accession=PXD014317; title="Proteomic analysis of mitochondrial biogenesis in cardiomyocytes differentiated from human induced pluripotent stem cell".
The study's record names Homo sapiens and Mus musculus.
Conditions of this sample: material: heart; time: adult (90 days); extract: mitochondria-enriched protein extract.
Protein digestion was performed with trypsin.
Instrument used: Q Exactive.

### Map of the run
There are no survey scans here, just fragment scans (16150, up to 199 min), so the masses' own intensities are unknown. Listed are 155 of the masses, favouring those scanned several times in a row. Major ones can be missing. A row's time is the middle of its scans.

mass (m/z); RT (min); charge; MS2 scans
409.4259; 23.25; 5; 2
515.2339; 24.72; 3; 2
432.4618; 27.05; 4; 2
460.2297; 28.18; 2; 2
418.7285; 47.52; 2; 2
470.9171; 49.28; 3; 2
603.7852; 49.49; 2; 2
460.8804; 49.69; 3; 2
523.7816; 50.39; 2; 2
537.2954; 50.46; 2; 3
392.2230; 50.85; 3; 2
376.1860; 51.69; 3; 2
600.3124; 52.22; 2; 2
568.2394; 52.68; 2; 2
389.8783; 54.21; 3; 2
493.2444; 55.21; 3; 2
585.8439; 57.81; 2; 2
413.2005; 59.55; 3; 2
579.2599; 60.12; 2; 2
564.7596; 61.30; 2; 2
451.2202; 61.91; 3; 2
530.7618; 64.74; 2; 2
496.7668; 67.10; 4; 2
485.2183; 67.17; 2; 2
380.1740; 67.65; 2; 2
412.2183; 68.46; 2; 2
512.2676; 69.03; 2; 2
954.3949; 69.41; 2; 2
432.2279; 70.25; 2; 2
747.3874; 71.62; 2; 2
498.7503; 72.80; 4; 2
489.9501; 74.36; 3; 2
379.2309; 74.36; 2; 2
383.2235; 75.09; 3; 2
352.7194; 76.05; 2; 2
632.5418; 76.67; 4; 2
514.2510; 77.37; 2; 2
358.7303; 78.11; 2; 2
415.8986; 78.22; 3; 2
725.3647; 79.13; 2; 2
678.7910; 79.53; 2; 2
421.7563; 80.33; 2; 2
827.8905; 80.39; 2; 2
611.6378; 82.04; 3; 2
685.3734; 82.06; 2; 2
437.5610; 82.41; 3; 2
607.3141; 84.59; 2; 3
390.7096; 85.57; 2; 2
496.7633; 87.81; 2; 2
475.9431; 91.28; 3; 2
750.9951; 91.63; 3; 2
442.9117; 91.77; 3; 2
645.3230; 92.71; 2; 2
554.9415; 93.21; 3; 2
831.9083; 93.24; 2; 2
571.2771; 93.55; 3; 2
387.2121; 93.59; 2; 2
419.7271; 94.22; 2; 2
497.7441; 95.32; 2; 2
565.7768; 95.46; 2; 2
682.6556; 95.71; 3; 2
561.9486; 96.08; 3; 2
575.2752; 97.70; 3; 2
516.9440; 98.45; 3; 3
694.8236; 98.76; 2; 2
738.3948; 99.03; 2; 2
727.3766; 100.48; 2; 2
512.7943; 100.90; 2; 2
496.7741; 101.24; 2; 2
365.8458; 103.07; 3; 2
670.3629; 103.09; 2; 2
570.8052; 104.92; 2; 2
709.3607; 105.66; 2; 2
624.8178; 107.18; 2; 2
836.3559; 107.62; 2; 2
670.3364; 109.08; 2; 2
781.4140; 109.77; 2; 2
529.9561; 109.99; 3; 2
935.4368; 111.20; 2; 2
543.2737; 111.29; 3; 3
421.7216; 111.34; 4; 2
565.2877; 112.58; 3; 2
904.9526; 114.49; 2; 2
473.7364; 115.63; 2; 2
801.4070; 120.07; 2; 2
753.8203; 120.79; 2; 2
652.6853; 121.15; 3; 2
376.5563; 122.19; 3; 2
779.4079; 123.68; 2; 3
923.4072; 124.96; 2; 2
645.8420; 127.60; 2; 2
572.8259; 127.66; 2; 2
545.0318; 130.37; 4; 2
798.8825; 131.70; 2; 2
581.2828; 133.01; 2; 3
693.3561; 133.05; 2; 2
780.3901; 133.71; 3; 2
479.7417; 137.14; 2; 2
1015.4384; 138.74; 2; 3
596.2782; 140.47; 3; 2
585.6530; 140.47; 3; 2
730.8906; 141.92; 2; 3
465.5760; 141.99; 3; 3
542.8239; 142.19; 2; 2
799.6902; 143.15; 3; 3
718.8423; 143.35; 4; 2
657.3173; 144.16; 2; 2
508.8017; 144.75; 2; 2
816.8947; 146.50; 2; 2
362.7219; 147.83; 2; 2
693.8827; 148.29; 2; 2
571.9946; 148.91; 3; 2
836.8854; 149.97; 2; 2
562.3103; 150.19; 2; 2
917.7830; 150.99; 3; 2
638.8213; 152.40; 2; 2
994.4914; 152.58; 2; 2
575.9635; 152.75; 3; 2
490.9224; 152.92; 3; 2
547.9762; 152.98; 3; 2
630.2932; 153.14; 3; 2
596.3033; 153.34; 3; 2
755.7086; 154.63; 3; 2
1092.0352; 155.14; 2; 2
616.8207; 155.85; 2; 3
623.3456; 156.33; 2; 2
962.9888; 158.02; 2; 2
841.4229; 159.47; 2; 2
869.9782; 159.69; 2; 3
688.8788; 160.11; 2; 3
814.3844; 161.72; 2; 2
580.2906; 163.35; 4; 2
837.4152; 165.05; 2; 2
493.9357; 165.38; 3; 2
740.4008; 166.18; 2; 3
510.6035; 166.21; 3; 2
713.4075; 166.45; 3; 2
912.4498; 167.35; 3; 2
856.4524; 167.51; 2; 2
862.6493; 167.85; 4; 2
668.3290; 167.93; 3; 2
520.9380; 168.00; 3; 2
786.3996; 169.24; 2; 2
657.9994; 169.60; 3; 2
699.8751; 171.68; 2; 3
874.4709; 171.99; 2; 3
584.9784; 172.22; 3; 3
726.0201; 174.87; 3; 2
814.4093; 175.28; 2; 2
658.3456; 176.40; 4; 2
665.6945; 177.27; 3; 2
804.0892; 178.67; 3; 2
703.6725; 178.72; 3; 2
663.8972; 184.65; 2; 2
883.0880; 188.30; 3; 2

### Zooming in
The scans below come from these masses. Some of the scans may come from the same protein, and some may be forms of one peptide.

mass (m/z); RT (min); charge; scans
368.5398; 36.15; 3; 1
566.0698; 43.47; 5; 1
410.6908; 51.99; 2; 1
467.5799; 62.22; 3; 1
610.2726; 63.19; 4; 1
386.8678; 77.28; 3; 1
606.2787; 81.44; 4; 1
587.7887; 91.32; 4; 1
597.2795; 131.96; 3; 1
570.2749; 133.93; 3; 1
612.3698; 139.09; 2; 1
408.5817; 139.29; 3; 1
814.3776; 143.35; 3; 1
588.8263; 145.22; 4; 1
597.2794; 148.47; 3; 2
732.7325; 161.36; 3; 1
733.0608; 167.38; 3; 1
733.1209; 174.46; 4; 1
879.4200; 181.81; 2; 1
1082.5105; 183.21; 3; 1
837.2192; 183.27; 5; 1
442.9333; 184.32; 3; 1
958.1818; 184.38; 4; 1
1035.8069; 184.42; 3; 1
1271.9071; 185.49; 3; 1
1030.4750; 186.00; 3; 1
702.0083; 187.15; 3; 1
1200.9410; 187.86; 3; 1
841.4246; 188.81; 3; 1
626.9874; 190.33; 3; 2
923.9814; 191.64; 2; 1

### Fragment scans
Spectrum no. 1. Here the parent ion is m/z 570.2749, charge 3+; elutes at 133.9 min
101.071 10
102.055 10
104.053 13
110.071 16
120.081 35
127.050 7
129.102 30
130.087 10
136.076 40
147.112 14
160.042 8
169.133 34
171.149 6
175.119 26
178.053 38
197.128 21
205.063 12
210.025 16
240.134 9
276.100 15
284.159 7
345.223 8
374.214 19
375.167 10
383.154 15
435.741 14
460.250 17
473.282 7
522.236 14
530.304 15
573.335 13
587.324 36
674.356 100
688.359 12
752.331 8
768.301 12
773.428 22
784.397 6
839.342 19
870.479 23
Putative peptide: M[Oxidation]GAVFMDAPVSGGVGAAR - 99%
Marked peaks:
104.053: Imm-M
120.081: Imm-F
169.133: internal PV-CO
175.119: y1
197.128: internal PV
205.063: b2
276.100: b3
284.159: internal PVS
374.214: y4
375.167: b4
435.741: y10++
473.282: y5
522.236: b5
530.304: y6
587.324: y7
674.356: y8
768.301: b7
773.428: y9
839.342: b8
870.479: y10

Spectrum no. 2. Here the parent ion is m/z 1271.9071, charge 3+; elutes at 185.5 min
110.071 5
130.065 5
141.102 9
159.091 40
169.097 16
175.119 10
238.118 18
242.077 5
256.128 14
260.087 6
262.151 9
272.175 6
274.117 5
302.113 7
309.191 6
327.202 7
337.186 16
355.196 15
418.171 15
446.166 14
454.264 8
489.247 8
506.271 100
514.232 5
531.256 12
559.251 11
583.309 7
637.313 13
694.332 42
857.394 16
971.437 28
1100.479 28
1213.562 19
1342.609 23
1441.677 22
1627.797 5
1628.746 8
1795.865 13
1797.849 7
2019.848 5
Putative peptide: GSDWLGDQDAIHYMTEQAPASVVELENYGMPFSR - 90%
Marked peaks:
110.071: Imm-H
141.102: internal AP-CO
159.091: Imm-W
169.097: internal AP
175.119: y1
238.118: internal PAS-H2O
242.077: b3-H2O
256.128: internal PAS
260.087: b3
262.151: y2
274.117: internal DW-CO
302.113: internal DW
355.196: internal PASV
418.171: a4
446.166: b4
454.264: internal PASVV
489.247: y4-NH3
506.271: y4
531.256: a5
559.251: b5
583.309: internal PASVVE
637.313: y5
694.332: y6
857.394: y7
971.437: y8
1100.479: y9
1213.562: y10
1342.609: y11
1441.677: y12
1795.865: y16

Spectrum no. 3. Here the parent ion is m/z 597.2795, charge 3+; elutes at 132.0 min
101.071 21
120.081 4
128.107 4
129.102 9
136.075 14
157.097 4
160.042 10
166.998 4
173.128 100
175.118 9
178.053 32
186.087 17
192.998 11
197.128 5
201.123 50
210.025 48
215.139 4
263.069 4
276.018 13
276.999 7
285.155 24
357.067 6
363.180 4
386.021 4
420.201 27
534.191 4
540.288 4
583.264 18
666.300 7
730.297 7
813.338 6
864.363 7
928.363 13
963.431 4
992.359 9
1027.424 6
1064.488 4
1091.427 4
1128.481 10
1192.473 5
Putative peptide: TVVGQITVDM[Oxidation]M[Oxidation]YGGMR - 99%
Marked peaks:
101.071: Imm-Q
129.102: internal VG-CO
136.075: Imm-Y
157.097: internal VG
173.128: a2
175.118: y1
186.087: internal GQ
197.128: internal IT-H2O
201.123: b2
215.139: internal IT
263.069: internal DM[Oxidation]
285.155: internal VGQ
363.180: y3
420.201: y4
583.264: y5
666.300: y6-CH4SO
730.297: y6
813.338: y7-CH4SO
928.363: y8-CH4SO
992.359: y8
1027.424: y9-CH4SO
1091.427: y9
1128.481: y10-CH4SO
1192.473: y10

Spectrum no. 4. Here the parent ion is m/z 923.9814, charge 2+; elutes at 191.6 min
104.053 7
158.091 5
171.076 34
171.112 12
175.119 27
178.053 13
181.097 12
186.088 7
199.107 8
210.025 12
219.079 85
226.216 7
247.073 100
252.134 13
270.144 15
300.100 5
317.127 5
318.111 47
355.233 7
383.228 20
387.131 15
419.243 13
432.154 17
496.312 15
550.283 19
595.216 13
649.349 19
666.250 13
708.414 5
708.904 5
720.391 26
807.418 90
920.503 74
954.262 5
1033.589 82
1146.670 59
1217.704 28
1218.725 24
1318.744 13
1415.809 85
Putative peptide: DMANPTALLLSAVMMLR - 99%
Marked peaks:
104.053: Imm-M
158.091: y1-NH3
171.112: internal AV
175.119: y1
181.097: internal PT-H2O
186.088: internal AN
199.107: internal PT
219.079: a2
247.073: b2
252.134: internal PTA-H2O
270.144: internal PTA
300.100: b3-H2O
317.127: internal MAN
318.111: b3
383.228: internal PTAL
419.243: y3
432.154: b4
496.312: internal PTALL
550.283: y4
649.349: y5
708.414: y13++
720.391: y6
807.418: y7
920.503: y8
1033.589: y9
1146.670: y10
1217.704: y11
1318.744: y12
1415.809: y13

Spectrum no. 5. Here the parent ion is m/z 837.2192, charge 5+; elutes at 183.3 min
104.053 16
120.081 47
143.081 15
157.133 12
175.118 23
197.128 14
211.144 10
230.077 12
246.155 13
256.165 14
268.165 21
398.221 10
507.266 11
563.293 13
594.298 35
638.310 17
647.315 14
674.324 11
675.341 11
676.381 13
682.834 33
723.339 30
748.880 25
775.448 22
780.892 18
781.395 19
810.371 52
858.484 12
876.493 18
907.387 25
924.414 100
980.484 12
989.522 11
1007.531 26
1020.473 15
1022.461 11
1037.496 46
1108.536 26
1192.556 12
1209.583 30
Putative peptide: AALPSHVVTMLDNFPTNLHPM[Oxidation]SQLSAAITALNSESNFAR - 90%
Marked peaks:
104.053: Imm-M
120.081: Imm-F
143.081: b2
175.118: y1
211.144: internal LP
230.077: internal DN
246.155: y2
256.165: b3
507.266: y4
563.293: internal PTNLH
594.298: y5
675.341: b13++
676.381: b7
723.339: y6
748.880: b14++
775.448: b8
810.371: y7
858.484: b9-H2O
876.493: b9
907.387: y8-NH3
924.414: y8
989.522: b10-H2O
1007.531: b10
1020.473: y9-NH3
1037.496: y9
1108.536: y10
1192.556: y11-NH3
1209.583: y11

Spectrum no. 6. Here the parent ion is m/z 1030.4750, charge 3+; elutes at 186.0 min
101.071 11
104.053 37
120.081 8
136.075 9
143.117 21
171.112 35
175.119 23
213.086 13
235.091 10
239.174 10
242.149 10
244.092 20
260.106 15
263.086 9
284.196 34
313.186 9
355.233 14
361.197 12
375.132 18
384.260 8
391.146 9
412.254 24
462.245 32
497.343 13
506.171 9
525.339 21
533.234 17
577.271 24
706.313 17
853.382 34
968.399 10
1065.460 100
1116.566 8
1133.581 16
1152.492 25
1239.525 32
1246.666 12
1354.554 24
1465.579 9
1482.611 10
Putative peptide: AVLAGIYNTTELVMMQDSSPDFEDTWR - 99%
Marked peaks:
101.071: Imm-Q
104.053: Imm-M
120.081: Imm-F
136.075: Imm-Y
143.117: a2
171.112: b2
175.119: y1
213.086: internal PD
235.091: internal MM-CO
242.149: internal LAG
244.092: internal QD
260.106: internal MQ
263.086: internal MM
284.196: b3
355.233: b4
361.197: y2
375.132: internal MQD
384.260: a5
391.146: internal MMQ
412.254: b5
462.245: y3
497.343: a6
506.171: internal MMQD
525.339: b6
533.234: y8++
577.271: y4
706.313: y5
853.382: y6
968.399: y7
1065.460: y8
1133.581: b11
1152.492: y9
1239.525: y10
1246.666: b12
1354.554: y11
1465.579: y12-NH3
1482.611: y12

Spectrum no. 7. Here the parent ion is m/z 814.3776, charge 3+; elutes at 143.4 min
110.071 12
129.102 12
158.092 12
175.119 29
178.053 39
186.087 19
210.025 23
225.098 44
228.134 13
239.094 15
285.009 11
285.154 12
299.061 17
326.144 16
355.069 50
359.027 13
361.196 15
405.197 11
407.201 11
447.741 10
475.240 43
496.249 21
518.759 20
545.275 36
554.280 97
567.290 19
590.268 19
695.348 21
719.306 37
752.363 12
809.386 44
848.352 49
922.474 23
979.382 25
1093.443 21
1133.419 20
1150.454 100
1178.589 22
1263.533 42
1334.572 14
Putative peptide: SHTVAAQGGINAALGNMEEDNWR - 99%
Marked peaks:
110.071: Imm-H
158.092: y1-NH3
175.119: y1
186.087: internal QG
225.098: b2
228.134: internal IN
285.154: internal GIN
326.144: b3
361.196: y2
405.197: b9++
407.201: b4-H2O
475.240: y3
496.249: b5
518.759: b11++
545.275: b12-H2O++
554.280: b12++
567.290: b6
590.268: y4
695.348: b7
719.306: y5
752.363: b8
809.386: b9
848.352: y6
922.474: b10
979.382: y7
1093.443: y8
1133.419: y9-NH3
1150.454: y9
1178.589: b13
1263.533: y10
1334.572: y11

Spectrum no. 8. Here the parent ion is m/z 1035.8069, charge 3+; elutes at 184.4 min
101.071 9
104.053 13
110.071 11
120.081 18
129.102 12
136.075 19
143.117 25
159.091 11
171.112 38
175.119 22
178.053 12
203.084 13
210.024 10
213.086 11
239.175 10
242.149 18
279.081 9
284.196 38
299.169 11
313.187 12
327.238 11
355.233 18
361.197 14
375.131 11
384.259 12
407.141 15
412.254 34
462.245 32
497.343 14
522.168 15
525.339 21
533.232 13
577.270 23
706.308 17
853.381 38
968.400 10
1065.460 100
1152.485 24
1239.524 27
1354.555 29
Putative peptide: AVLAGIYNTTELVM[Oxidation]MQDSSPDFEDTWR - 50% or AVLAGIYNTTELVMM[Oxidation]QDSSPDFEDTWR - 50%
Same sequence; the site is what is uncertain.
Marked peaks (first sequence):
101.071: Imm-Q
104.053: Imm-M
120.081: Imm-F
136.075: Imm-Y
143.117: a2
159.091: Imm-W
171.112: b2
175.119: y1
213.086: internal PD
242.149: internal LAG
279.081: internal M[Oxidation]M
284.196: b3
327.238: a4
355.233: b4
361.197: y2
375.131: internal MQD
384.259: a5
407.141: internal M[Oxidation]MQ
412.254: b5
462.245: y3
497.343: a6
522.168: internal M[Oxidation]MQD
525.339: b6
533.232: y8++
577.270: y4
706.308: y5
853.381: y6
968.400: y7
1065.460: y8
1152.485: y9
1239.524: y10
1354.555: y11

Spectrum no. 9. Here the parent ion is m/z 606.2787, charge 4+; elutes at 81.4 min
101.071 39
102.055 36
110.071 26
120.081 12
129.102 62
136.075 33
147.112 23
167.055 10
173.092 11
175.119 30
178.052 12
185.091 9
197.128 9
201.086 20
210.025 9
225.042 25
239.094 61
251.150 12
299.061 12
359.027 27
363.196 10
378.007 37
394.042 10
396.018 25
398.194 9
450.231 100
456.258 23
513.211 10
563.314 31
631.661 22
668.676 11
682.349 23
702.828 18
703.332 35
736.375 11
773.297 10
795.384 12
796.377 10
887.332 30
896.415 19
Putative peptide: LHM[Oxidation]DMENLQEEKDTEISSTR - 80% or LHMDM[Oxidation]ENLQEEKDTEISSTR - 5%
Same sequence; the site is what is uncertain.
Marked peaks (first sequence):
101.071: Imm-Q
102.055: Imm-E
110.071: Imm-H
175.119: y1
251.150: b2
363.196: y3
450.231: y4
513.211: b4
563.314: y5
702.828: y12-H2O++
703.332: y12-NH3++
773.297: b6
887.332: b7

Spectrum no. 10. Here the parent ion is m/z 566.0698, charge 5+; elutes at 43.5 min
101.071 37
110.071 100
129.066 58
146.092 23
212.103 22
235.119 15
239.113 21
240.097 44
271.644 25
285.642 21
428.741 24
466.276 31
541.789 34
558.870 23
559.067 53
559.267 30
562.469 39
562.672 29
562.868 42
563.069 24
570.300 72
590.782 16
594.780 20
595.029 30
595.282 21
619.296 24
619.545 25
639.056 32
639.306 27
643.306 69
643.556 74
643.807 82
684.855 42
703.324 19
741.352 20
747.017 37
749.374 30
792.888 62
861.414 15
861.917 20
Putative peptide: QQPPHSSSQQHSETQGPEFSRPPPR - 90%
Marked peaks:
101.071: a1
110.071: Imm-H
235.119: internal PH
239.113: b2-H2O
240.097: b2-NH3
285.642: b5-H2O++
428.741: y7++
466.276: y4
541.789: y9++
562.469: precursor-H2O^5
562.672: precursor-H2O^5 isotope
562.868: precursor-H2O^5 2nd isotope
563.069: precursor-H2O^5 3rd isotope
570.300: y10++
684.855: y12++
747.017: y20+++
749.374: y13++
792.888: y14++
861.414: y15++
861.917: y15++ isotope

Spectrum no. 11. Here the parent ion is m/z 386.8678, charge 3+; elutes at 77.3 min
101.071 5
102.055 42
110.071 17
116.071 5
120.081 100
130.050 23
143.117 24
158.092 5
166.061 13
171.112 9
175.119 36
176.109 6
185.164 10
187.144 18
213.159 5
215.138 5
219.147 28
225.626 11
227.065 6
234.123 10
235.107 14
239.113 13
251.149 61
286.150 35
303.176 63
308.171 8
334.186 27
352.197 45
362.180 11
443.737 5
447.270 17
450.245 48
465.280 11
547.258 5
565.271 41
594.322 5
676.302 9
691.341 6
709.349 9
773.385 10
Putative peptide: IHTLEDFQR - 99%
Marked peaks:
101.071: Imm-Q
102.055: Imm-E
110.071: Imm-H
120.081: Imm-F
158.092: y1-NH3
175.119: y1
187.144: internal TL-CO
215.138: internal TL
225.626: y3++
239.113: internal HT
251.149: b2
286.150: y2-NH3
303.176: y2
334.186: b3-H2O
352.197: b3
447.270: b4-H2O
450.245: y3
465.280: b4
547.258: y4-H2O
565.271: y4
594.322: b5
676.302: y5-H2O
691.341: b6-H2O
709.349: b6

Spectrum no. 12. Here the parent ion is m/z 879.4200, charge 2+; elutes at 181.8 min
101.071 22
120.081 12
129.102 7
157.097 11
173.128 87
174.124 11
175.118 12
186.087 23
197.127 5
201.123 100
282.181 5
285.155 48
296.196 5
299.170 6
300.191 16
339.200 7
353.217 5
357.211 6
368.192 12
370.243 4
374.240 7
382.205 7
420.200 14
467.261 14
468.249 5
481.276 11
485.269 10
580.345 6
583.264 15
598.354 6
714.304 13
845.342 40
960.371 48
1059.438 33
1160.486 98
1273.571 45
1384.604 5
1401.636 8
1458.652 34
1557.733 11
Compared with scan 3, the neutral mass is about 31.99 Da lighter. Shared peaks include scan 3's b2, y1, y4 and y5. Shifted by that mass: that scan's y8 to 960.371, y9 to 1059.438, y10 to 1160.486.
Putative peptide: TVVGQITVDMMYGGMR - 99%
Marked peaks:
101.071: Imm-Q
129.102: internal VG-CO
157.097: internal VG
173.128: a2
175.118: y1
186.087: internal GQ
201.123: b2
282.181: b3-H2O
285.155: internal VGQ
299.170: internal GQI
300.191: b3
339.200: b4-H2O
357.211: b4
420.200: y4
467.261: b5-H2O
468.249: b5-NH3
485.269: b5
580.345: b6-H2O
583.264: y5
598.354: b6
714.304: y6
845.342: y7
960.371: y8
1059.438: y9
1160.486: y10
1273.571: y11
1384.604: y12-NH3
1401.636: y12
1458.652: y13
1557.733: y14

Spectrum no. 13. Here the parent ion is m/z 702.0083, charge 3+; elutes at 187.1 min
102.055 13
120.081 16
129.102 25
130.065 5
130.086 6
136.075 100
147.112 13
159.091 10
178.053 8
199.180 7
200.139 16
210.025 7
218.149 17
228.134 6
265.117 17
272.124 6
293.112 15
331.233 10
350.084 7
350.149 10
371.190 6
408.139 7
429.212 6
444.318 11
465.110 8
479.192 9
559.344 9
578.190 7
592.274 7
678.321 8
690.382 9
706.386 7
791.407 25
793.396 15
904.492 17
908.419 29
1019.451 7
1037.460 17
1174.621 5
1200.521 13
Putative peptide: AKYWELIYEDCMDLIAK - 99%
Marked peaks:
102.055: Imm-E
129.102: y1-H2O
130.086: y1-NH3
136.075: Imm-Y
147.112: y1
159.091: Imm-W
200.139: b2
218.149: y2
265.117: internal YE-CO
293.112: internal YE
331.233: y3
350.084: internal DCM
350.149: internal YW
408.139: internal YED
429.212: internal WEL
444.318: y4
465.110: internal DCMD
479.192: internal YWE
559.344: y5
592.274: internal YWEL
678.321: b5
690.382: y6
791.407: b6
793.396: y7
904.492: b7
908.419: y8
1019.451: y9-H2O
1037.460: y9
1200.521: y10

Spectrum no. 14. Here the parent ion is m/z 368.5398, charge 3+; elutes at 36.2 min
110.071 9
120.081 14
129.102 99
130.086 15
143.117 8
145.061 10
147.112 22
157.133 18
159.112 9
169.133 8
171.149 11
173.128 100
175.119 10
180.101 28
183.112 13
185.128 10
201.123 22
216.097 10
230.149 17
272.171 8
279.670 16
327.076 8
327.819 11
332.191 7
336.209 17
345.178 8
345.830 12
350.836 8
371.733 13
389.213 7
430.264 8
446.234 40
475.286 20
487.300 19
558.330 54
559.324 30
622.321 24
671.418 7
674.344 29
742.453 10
Putative peptide: SLTKDLGGNAK - 99%
Marked peaks:
129.102: y1-H2O
130.086: y1-NH3
147.112: y1
173.128: a2
183.112: b2-H2O
201.123: b2
332.191: y3
345.178: internal TKD
389.213: y4
430.264: b4
446.234: y5
674.344: y7

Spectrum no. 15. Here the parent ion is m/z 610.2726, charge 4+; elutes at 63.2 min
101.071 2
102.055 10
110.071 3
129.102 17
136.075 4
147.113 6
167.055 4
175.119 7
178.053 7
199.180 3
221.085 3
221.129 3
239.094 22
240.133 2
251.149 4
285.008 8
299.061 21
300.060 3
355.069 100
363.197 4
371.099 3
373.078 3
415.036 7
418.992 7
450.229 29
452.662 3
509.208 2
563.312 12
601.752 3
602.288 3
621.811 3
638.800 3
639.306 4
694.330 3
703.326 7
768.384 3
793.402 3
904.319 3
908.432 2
Putative peptide: LHM[Oxidation]DM[Oxidation]ENLQEEKDTEISSTR - 90%
Marked peaks:
101.071: Imm-Q
102.055: Imm-E
110.071: Imm-H
175.119: y1
251.149: b2
363.197: y3
450.229: y4
563.312: y5
638.800: y11-H2O++
639.306: y11-H2O++ isotope
703.326: y12-NH3++
768.384: y13++
793.402: y7
908.432: y8

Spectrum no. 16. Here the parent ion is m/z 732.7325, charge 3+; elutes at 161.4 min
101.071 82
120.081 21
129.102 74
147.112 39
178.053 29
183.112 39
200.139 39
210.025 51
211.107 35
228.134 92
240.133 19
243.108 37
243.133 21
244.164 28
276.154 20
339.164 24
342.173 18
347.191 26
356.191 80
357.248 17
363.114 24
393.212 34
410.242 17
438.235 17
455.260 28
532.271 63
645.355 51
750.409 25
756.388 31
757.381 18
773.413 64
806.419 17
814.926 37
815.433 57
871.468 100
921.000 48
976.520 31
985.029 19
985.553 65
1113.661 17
Putative peptide: LNQVLEEEQKLVQLGQAEK - 99%
Marked peaks:
101.071: Imm-Q
129.102: y1-H2O
147.112: y1
200.139: a2
211.107: b2-NH3
228.134: b2
243.108: internal NQ
243.133: internal LE
276.154: y2
339.164: b3-NH3
347.191: y3
356.191: b3
438.235: b4-NH3
455.260: b4
532.271: y5
645.355: y6
750.409: y13++
756.388: y7-NH3
773.413: y7
806.419: y14-NH3++
814.926: y14++
815.433: y14++ isotope
871.468: y15++
921.000: y16++
976.520: y17-NH3++
985.029: y17++
1113.661: y10

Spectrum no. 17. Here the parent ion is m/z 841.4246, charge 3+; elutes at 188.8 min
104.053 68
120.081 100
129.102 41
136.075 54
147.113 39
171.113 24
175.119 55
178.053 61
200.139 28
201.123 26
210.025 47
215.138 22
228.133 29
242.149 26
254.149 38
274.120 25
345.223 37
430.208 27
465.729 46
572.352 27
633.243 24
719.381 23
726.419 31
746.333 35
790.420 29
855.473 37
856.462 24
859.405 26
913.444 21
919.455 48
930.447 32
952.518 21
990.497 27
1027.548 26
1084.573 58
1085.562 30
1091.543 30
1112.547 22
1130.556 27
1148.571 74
Putative peptide: IC[Carbamidomethyl]NNMLLAISMIGTAEAM[Oxidation]NLGIR - 99%
Marked peaks:
104.053: Imm-M
171.113: internal IG
175.119: y1
200.139: internal NL-CO
201.123: internal IS
228.133: internal NL
274.120: b2
345.223: y3
572.352: y5
633.243: b5
719.381: y6
726.419: y7-CH4SO
746.333: b6
790.420: y7
859.405: b7
919.455: y8
930.447: b8
990.497: y9
1027.548: y10-CH4SO
1084.573: y11-CH4SO
1091.543: y10
1112.547: b10-H2O
1130.556: b10
1148.571: y11

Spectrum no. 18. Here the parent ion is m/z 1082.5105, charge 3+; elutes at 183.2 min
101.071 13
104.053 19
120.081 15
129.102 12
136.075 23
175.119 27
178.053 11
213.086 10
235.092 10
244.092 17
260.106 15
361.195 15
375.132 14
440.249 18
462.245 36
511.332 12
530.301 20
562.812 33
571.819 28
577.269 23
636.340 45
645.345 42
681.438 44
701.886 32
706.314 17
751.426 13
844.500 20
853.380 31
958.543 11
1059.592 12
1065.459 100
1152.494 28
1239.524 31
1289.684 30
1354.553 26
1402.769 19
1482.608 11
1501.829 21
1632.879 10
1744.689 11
Relative to scan 6, this peptide measures about 156.11 Da heavier. Shared peaks include scan 6's y4, y5, y6, y8, y9, y10, y11 and y12. Moved by the same mass: scan 6's b4 to 511.332 (b5 here), b6 to 681.438 (b7 here), b11 to 1289.684 (b12 here), b12 to 1402.769 (b13 here).
Putative peptide: RAVLAGIYNTTELVMMQDSSPDFEDTWR - 99%
Marked peaks:
101.071: Imm-Q
104.053: Imm-M
120.081: Imm-F
136.075: Imm-Y
175.119: y1
213.086: internal PD
244.092: internal QD
260.106: internal MQ
361.195: y2
375.132: internal MQD
462.245: y3
511.332: b5
530.301: b10++
571.819: b11-H2O++
577.269: y4
636.340: b12-H2O++
645.345: b12++
681.438: b7
701.886: b13++
706.314: y5
751.426: b14++
844.500: b8
853.380: y6
958.543: b9
1059.592: b10
1065.459: y8
1152.494: y9
1239.524: y10
1289.684: b12
1354.553: y11
1402.769: b13
1482.608: y12
1501.829: b14
1632.879: b15
1744.689: y14

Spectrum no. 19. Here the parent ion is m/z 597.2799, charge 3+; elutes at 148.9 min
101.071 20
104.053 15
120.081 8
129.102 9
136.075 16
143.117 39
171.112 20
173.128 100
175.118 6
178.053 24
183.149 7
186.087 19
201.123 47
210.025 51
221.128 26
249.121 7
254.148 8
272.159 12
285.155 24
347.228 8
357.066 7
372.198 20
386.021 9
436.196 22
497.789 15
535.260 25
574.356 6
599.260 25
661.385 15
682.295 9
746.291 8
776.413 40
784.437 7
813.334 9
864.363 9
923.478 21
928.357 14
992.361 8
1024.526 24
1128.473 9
The same precursor as scan 3, but 17 min later. A modification may sit on another residue here, which would move the fragments between the two sites. The peaks in common include scan 3's b2, y1 and y8.
Putative peptide: TVVGQITVDMM[Oxidation]YGGM[Oxidation]R - 85%
Marked peaks:
101.071: Imm-Q
104.053: Imm-M
136.075: Imm-Y
173.128: a2
175.118: y1
201.123: b2
285.155: internal VGQ
372.198: y4-CH4SO
436.196: y4
535.260: y5-CH4SO
599.260: y5
682.295: y6-CH4SO
746.291: y6
813.334: y7-CH4SO
928.357: y8-CH4SO
992.361: y8
1128.473: y10-CH4SO

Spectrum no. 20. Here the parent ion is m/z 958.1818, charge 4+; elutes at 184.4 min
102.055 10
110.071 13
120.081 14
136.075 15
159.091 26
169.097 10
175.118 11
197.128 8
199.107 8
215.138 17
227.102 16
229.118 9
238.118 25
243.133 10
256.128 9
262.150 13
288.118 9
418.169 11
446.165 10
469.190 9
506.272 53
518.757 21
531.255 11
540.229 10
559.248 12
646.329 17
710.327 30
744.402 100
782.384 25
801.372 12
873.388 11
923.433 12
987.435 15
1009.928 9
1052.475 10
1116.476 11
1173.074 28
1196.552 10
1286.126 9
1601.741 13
Compared with scan 2, the neutral mass is about 16.00 Da heavier. Recurring here: that scan's b4, b5, y1, y2 and y4. Shifted by that mass: that scan's y6 to 710.327, y7 to 873.388, y8 to 987.435, y9 to 1116.476.
Putative peptide: GSDWLGDQDAIHYMTEQAPASVVELENYGM[Oxidation]PFSR - 90%
Marked peaks:
102.055: Imm-E
110.071: Imm-H
120.081: Imm-F
136.075: Imm-Y
159.091: Imm-W
175.118: y1
238.118: internal PAS-H2O
256.128: internal PAS
262.150: y2
418.169: a4
446.165: b4
506.272: y4
531.255: a5
559.248: b5
646.329: y6-CH4SO
710.327: y6
873.388: y7
923.433: y8-CH4SO
987.435: y8
1009.928: b18++
1052.475: y9-CH4SO
1116.476: y9

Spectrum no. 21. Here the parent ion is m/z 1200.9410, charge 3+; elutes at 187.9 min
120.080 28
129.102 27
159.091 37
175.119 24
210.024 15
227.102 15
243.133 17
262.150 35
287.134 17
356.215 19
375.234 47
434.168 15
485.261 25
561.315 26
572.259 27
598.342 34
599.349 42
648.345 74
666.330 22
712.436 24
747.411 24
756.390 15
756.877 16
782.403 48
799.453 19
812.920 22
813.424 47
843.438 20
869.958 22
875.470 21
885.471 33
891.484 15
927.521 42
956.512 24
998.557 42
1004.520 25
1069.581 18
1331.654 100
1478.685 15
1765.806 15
Putative peptide: AKGGEEPLPEGLFWLLVTGQM[Oxidation]PTEEQVSWLSR - 90%
Marked peaks:
120.080: b3-H2O++
159.091: Imm-W
175.119: y1
227.102: internal EP
262.150: y2
287.134: internal TGQ
375.234: y3
434.168: internal TGQM[Oxidation]
561.315: y4
572.259: b6
648.345: y5
666.330: y11++
747.411: y6
782.403: b8
812.920: b15++
875.470: y7
1004.520: y8
1331.654: y11
1478.685: y12

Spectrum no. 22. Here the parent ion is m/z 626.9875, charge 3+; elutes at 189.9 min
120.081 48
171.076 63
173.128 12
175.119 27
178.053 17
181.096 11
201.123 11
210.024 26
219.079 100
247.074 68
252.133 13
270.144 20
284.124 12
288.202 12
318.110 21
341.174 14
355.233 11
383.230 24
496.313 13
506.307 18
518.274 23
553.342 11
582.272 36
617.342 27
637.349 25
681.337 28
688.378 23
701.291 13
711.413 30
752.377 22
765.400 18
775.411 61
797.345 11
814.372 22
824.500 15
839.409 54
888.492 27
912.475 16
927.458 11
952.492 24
Compared with scan 4, this peptide measures about 31.99 Da heavier. Shared peaks include that scan's b2, b3 and y1. Shifted by that mass: that scan's y4 to 582.272, y5 to 681.337, y6 to 752.377, y7 to 839.409, y8 to 952.492.
Putative peptide: DMANPTALLLSAVM[Oxidation]M[Oxidation]LR - 99%
Marked peaks:
173.128: internal LS-CO
175.119: y1
201.123: internal LS
219.079: a2
247.074: b2
252.133: internal PTA-H2O
270.144: internal PTA
288.202: y2
318.110: b3
341.174: y5++
383.230: internal PTAL
496.313: internal PTALL
518.274: y4-CH4SO
582.272: y4
617.342: y5-CH4SO
681.337: y5
688.378: y6-CH4SO
701.291: b7
752.377: y6
775.411: y7-CH4SO
797.345: b8-NH3
814.372: b8
839.409: y7
888.492: y8-CH4SO
927.458: b9
952.492: y8

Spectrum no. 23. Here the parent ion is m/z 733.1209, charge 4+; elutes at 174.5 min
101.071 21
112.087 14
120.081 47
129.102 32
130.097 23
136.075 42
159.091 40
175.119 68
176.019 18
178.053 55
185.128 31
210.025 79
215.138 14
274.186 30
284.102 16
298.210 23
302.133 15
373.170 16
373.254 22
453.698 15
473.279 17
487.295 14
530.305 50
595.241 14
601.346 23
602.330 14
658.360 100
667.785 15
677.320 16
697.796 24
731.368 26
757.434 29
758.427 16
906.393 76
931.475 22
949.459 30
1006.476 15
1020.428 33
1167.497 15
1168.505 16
Putative peptide: VSDAISTQYPVVDHEFDAVVVGAGGAGLR - 90%
Marked peaks:
101.071: Imm-Q
112.087: Imm-R-NH3
120.081: Imm-F
136.075: Imm-Y
175.119: y1
298.210: internal VVV
302.133: b3
373.170: b4
473.279: y5
530.305: y6
601.346: y7
658.360: y8
677.320: internal PVVDHE
757.434: y9

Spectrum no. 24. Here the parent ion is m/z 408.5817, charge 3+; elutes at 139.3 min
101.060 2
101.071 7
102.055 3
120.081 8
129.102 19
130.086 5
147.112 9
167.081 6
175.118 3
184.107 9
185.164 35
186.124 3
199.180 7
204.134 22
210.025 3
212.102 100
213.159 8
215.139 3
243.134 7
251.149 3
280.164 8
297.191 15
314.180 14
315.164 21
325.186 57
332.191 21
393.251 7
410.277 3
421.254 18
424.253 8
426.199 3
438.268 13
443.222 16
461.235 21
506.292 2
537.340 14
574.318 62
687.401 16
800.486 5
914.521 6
Putative peptide: IVPNILLEQGK - 99%
Marked peaks:
101.071: Imm-Q
102.055: Imm-E
129.102: y1-H2O
130.086: y1-NH3
147.112: y1
184.107: internal PN-CO
185.164: a2
186.124: y2-H2O
204.134: y2
212.102: internal PN
213.159: b2
215.139: internal LE-CO
243.134: internal LE
314.180: y3-H2O
315.164: y3-NH3
325.186: internal PNI
332.191: y3
424.253: b4
438.268: internal PNIL
443.222: y4-H2O
461.235: y4
506.292: y9++
537.340: b5
574.318: y5
687.401: y6
800.486: y7
914.521: y8

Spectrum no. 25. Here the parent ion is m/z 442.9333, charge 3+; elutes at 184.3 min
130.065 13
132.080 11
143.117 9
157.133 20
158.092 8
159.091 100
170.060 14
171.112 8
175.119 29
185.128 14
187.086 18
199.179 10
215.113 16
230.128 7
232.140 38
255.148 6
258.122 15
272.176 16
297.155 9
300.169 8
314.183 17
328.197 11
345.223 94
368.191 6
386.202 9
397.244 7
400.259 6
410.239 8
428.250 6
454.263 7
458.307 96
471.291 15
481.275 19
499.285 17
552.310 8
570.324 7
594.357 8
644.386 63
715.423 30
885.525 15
Putative peptide: IASGLGLAWIIGR - 99%
Marked peaks:
143.117: internal GL-CO
157.133: a2
158.092: y1-NH3
159.091: Imm-W
171.112: internal GL
175.119: y1
185.128: b2
215.113: y2-NH3
230.128: internal AW-CO
232.140: y2
258.122: internal AW
272.176: internal WI-CO
300.169: internal WI
314.183: y5-NH3++
328.197: y3-NH3
345.223: y3
458.307: y4
471.291: a6
481.275: b6-H2O
499.285: b6
594.357: b7-H2O
644.386: y5
715.423: y6
885.525: y8

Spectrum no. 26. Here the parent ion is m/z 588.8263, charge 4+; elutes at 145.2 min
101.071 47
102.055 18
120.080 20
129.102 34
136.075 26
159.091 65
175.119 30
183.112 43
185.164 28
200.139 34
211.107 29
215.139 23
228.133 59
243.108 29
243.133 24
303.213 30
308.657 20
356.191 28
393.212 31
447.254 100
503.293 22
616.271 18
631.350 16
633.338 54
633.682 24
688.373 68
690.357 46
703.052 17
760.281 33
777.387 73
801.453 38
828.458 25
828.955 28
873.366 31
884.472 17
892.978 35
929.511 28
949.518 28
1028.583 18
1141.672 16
Compared with scan 16, this peptide measures about 156.10 Da heavier. The peaks in common include scan 16's b2 and b3. Moved by the same mass: that scan's y1 to 303.213 (y2 here), y3 to 503.293 (y4 here), y5 to 688.373 (y6 here), y6 to 801.453 (y7 here), y7 to 929.511 (y8 here).
Putative peptide: LNQVLEEEQKLVQLGQAEKR - 99%
Marked peaks:
101.071: Imm-Q
102.055: Imm-E
175.119: y1
200.139: a2
211.107: b2-NH3
215.139: internal LE-CO
228.133: b2
243.108: internal NQ
243.133: internal LE
303.213: y2
356.191: b3
503.293: y4
631.350: y5
688.373: y6
801.453: y7
828.458: y14++
828.955: y14++ isotope
884.472: y15-NH3++
892.978: y15++
929.511: y8
949.518: y16++
1028.583: y9
1141.672: y10

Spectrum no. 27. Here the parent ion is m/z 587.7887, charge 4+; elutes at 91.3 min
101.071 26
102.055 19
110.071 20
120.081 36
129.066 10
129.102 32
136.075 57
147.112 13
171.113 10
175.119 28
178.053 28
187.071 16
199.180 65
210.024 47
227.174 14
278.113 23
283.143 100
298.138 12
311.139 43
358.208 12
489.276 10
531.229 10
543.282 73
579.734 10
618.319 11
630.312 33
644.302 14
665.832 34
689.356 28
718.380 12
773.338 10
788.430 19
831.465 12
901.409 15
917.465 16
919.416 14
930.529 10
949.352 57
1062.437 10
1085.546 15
Putative peptide: EFKEAGEQVASSPAEVAEKADR - 90%
Marked peaks:
101.071: Imm-Q
102.055: a1
120.081: Imm-F
175.119: y1
298.138: internal PAE
489.276: y4
543.282: y10++
618.319: y5
630.312: y12++
644.302: b6-H2O
665.832: y13++
689.356: y6
773.338: b7-H2O
788.430: y7
901.409: b8-H2O
917.465: y8
919.416: b8
1085.546: y10

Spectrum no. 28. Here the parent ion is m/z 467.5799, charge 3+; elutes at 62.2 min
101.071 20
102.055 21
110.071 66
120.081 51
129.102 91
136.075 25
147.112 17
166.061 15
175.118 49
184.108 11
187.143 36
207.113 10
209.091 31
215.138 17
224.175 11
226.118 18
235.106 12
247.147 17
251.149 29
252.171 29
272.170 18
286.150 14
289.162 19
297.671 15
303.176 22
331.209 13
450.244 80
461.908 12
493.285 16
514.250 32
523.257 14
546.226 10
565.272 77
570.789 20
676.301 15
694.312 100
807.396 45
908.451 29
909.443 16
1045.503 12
Relative to scan 11, the neutral mass is about 242.14 Da heavier. Recurring here: scan 11's y1, y2, y3 and y4. Moved by the same mass: scan 11's b2 to 493.285 (b4 here).
Putative peptide: NKIHTLEDFQR - 99%
Marked peaks:
101.071: Imm-Q
102.055: Imm-E
110.071: Imm-H
120.081: Imm-F
175.118: y1
187.143: internal TL-CO
215.138: internal TL
226.118: b2-NH3
247.147: b4++
251.149: internal IH
286.150: y2-NH3
297.671: b5++
303.176: y2
450.244: y3
461.908: precursor-NH3+++
493.285: b4
514.250: y8-H2O++
523.257: y8++
565.272: y4
570.789: y9-H2O++
676.301: y5-H2O
694.312: y5
807.396: y6
908.451: y7
1045.503: y8

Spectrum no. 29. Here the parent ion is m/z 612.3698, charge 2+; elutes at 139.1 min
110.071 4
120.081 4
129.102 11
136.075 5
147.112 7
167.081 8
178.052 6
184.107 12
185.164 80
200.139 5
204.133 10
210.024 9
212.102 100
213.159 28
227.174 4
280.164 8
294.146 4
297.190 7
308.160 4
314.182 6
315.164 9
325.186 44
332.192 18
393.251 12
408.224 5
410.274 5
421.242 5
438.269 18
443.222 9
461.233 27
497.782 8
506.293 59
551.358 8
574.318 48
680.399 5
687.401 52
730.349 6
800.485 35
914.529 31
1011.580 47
The same neutral mass as scan 24, in a different charge state and at about the same time. Recurring here: that scan's y2, y3, y4, y5, y6, y7, y8 and y9++.
Putative peptide: IVPNILLEQGK - 99%
Marked peaks:
129.102: y1-H2O
147.112: y1
184.107: internal PN-CO
185.164: a2
204.133: y2
212.102: internal PN
213.159: b2
227.174: internal IL
314.182: y3-H2O
315.164: y3-NH3
325.186: internal PNI
332.192: y3
438.269: internal PNIL
443.222: y4-H2O
461.233: y4
497.782: y9-NH3++
506.293: y9++
574.318: y5
680.399: internal PNILLE
687.401: y6
800.485: y7
914.529: y8
1011.580: y9

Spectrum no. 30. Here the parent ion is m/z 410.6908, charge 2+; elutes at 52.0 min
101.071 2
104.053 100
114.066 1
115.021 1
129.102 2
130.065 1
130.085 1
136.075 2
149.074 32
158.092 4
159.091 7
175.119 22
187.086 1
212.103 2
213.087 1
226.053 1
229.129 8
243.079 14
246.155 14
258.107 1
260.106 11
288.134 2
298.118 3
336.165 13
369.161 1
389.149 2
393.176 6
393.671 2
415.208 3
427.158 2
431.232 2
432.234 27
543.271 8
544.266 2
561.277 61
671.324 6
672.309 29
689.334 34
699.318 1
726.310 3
Putative peptide: MAGAM[Oxidation]PAR - 80%
Marked peaks:
104.053: Imm-M
158.092: y1-NH3
175.119: y1
229.129: y2-NH3
246.155: y2
260.106: b3
561.277: y5
672.309: y7-NH3
689.334: y7

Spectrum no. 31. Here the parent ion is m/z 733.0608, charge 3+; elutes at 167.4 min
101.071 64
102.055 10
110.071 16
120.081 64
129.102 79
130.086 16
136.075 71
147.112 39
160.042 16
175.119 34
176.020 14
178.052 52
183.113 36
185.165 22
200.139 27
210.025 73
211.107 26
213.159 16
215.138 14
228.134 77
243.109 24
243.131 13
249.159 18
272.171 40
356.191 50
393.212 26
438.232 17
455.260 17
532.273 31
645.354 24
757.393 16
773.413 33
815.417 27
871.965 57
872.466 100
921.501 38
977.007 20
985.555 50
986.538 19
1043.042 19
Compared with scan 16, the neutral mass is about 0.98 Da heavier. Shared peaks include that scan's b2, b3, b4, y1, y5, y6 and y7. Shifted by that mass, divided by the ion's charge: that scan's y14++ to 815.417, y15++ to 871.965, y16++ to 921.501.
Putative peptide: LNQVLEEEQ[Deamidated]KLVQLGQAEK - 90%
Marked peaks:
101.071: Imm-Q
102.055: Imm-E
129.102: y1-H2O
130.086: y1-NH3
147.112: y1
185.165: internal VL-CO
200.139: a2
211.107: b2-NH3
213.159: internal VL
215.138: internal LE-CO
228.134: b2
243.109: internal NQ
243.131: internal LE
356.191: b3
438.232: b4-NH3
455.260: b4
532.273: y5
645.354: y6
773.413: y7
815.417: y14++
871.965: y15++
872.466: y15++ isotope
921.501: y16++
977.007: y17-NH3++
985.555: y9

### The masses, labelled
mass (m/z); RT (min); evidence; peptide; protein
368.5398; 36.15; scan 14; SLTKDLGGNAK; Idh3a
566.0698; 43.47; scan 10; QQPPHSSSQQHSETQGPEFSRPPPR; Coq9
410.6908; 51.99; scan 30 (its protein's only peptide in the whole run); MAGAM[Oxidation]PAR (uncertain); Arnt2, if the peptide is right (rests on one peptide)
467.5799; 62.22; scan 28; NKIHTLEDFQR; Hsd17b10
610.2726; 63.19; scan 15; LHM[Oxidation]DM[Oxidation]ENLQEEKDTEISSTR; Slmap
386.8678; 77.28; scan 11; IHTLEDFQR; Hsd17b10
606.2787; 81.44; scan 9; LHM[Oxidation]DMENLQEEKDTEISSTR (site uncertain); Slmap
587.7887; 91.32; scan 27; EFKEAGEQVASSPAEVAEKADR; Hibadh
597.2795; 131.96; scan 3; TVVGQITVDM[Oxidation]M[Oxidation]YGGMR; Cs
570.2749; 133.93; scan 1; M[Oxidation]GAVFMDAPVSGGVGAAR; Hibadh
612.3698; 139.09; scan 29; IVPNILLEQGK; Cs
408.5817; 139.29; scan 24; IVPNILLEQGK; Cs
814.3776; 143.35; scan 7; SHTVAAQGGINAALGNMEEDNWR; Sdha
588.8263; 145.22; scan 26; LNQVLEEEQKLVQLGQAEKR; Coq9
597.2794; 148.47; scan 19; TVVGQITVDMM[Oxidation]YGGM[Oxidation]R; Cs
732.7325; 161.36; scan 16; LNQVLEEEQKLVQLGQAEK; Coq9
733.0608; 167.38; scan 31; LNQVLEEEQ[Deamidated]KLVQLGQAEK; Coq9
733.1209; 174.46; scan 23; VSDAISTQYPVVDHEFDAVVVGAGGAGLR; Sdha
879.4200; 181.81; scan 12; TVVGQITVDMMYGGMR; Cs
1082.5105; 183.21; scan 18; RAVLAGIYNTTELVMMQDSSPDFEDTWR; Coq9
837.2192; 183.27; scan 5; AALPSHVVTMLDNFPTNLHPM[Oxidation]SQLSAAITALNSESNFAR; Cs
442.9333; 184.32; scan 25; IASGLGLAWIIGR; Mgst3
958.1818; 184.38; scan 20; GSDWLGDQDAIHYMTEQAPASVVELENYGM[Oxidation]PFSR; Sdha
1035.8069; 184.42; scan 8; AVLAGIYNTTELVM[Oxidation]MQDSSPDFEDTWR (site uncertain); Coq9
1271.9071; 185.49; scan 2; GSDWLGDQDAIHYMTEQAPASVVELENYGMPFSR; Sdha
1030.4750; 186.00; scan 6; AVLAGIYNTTELVMMQDSSPDFEDTWR; Coq9
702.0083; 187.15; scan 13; AKYWELIYEDCMDLIAK; Cs
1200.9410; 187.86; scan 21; AKGGEEPLPEGLFWLLVTGQM[Oxidation]PTEEQVSWLSR; Cs
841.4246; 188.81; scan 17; IC[Carbamidomethyl]NNMLLAISMIGTAEAM[Oxidation]NLGIR; Hibadh
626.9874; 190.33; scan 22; DMANPTALLLSAVM[Oxidation]M[Oxidation]LR; Idh3a
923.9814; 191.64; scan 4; DMANPTALLLSAVMMLR; Idh3a

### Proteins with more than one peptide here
- Scans 1, 17 and 27: 3 peptides of 3-hydroxyisobutyrate dehydrogenase, mitochondrial (Hibadh, Q99L13). These scans cover residues 76-97, 149-166 and 209-231 of its 335 residues.
- Scans 2, 7, 20 and 23: 3 peptides of Succinate dehydrogenase [ubiquinone] flavoprotein subunit, mitochondrial (Sdha, Q8K2B3). These scans cover residues 47-75, 98-120 and 129-162 of its 664 residues.
- Scans 3, 5, 12, 13, 19, 21, 24 and 29: 5 peptides of Citrate synthase, mitochondrial (Cs, Q9CZU6). These scans cover residues 58-73, 108-139, 145-183, 192-208 and 383-393 of its 464 residues.
- Scans 4, 14 and 22: 2 peptides of Isocitrate dehydrogenase [NAD] subunit alpha, mitochondrial (Idh3a, Q9D6R2). These scans cover residues 300-316 and 340-350 of its 366 residues.
- Scans 6, 8, 10, 16, 18, 26 and 31: 5 peptides of Ubiquinone biosynthesis protein COQ9, mitochondrial (Coq9, Q8K1Z0). These scans cover residues 52-76, 152-171 and 239-266 of its 313 residues.
- Scans 11 and 28: 2 peptides of 3-hydroxyacyl-CoA dehydrogenase type-2 (Hsd17b10, O08756). These scans cover residues 106-116 of its 261 residues.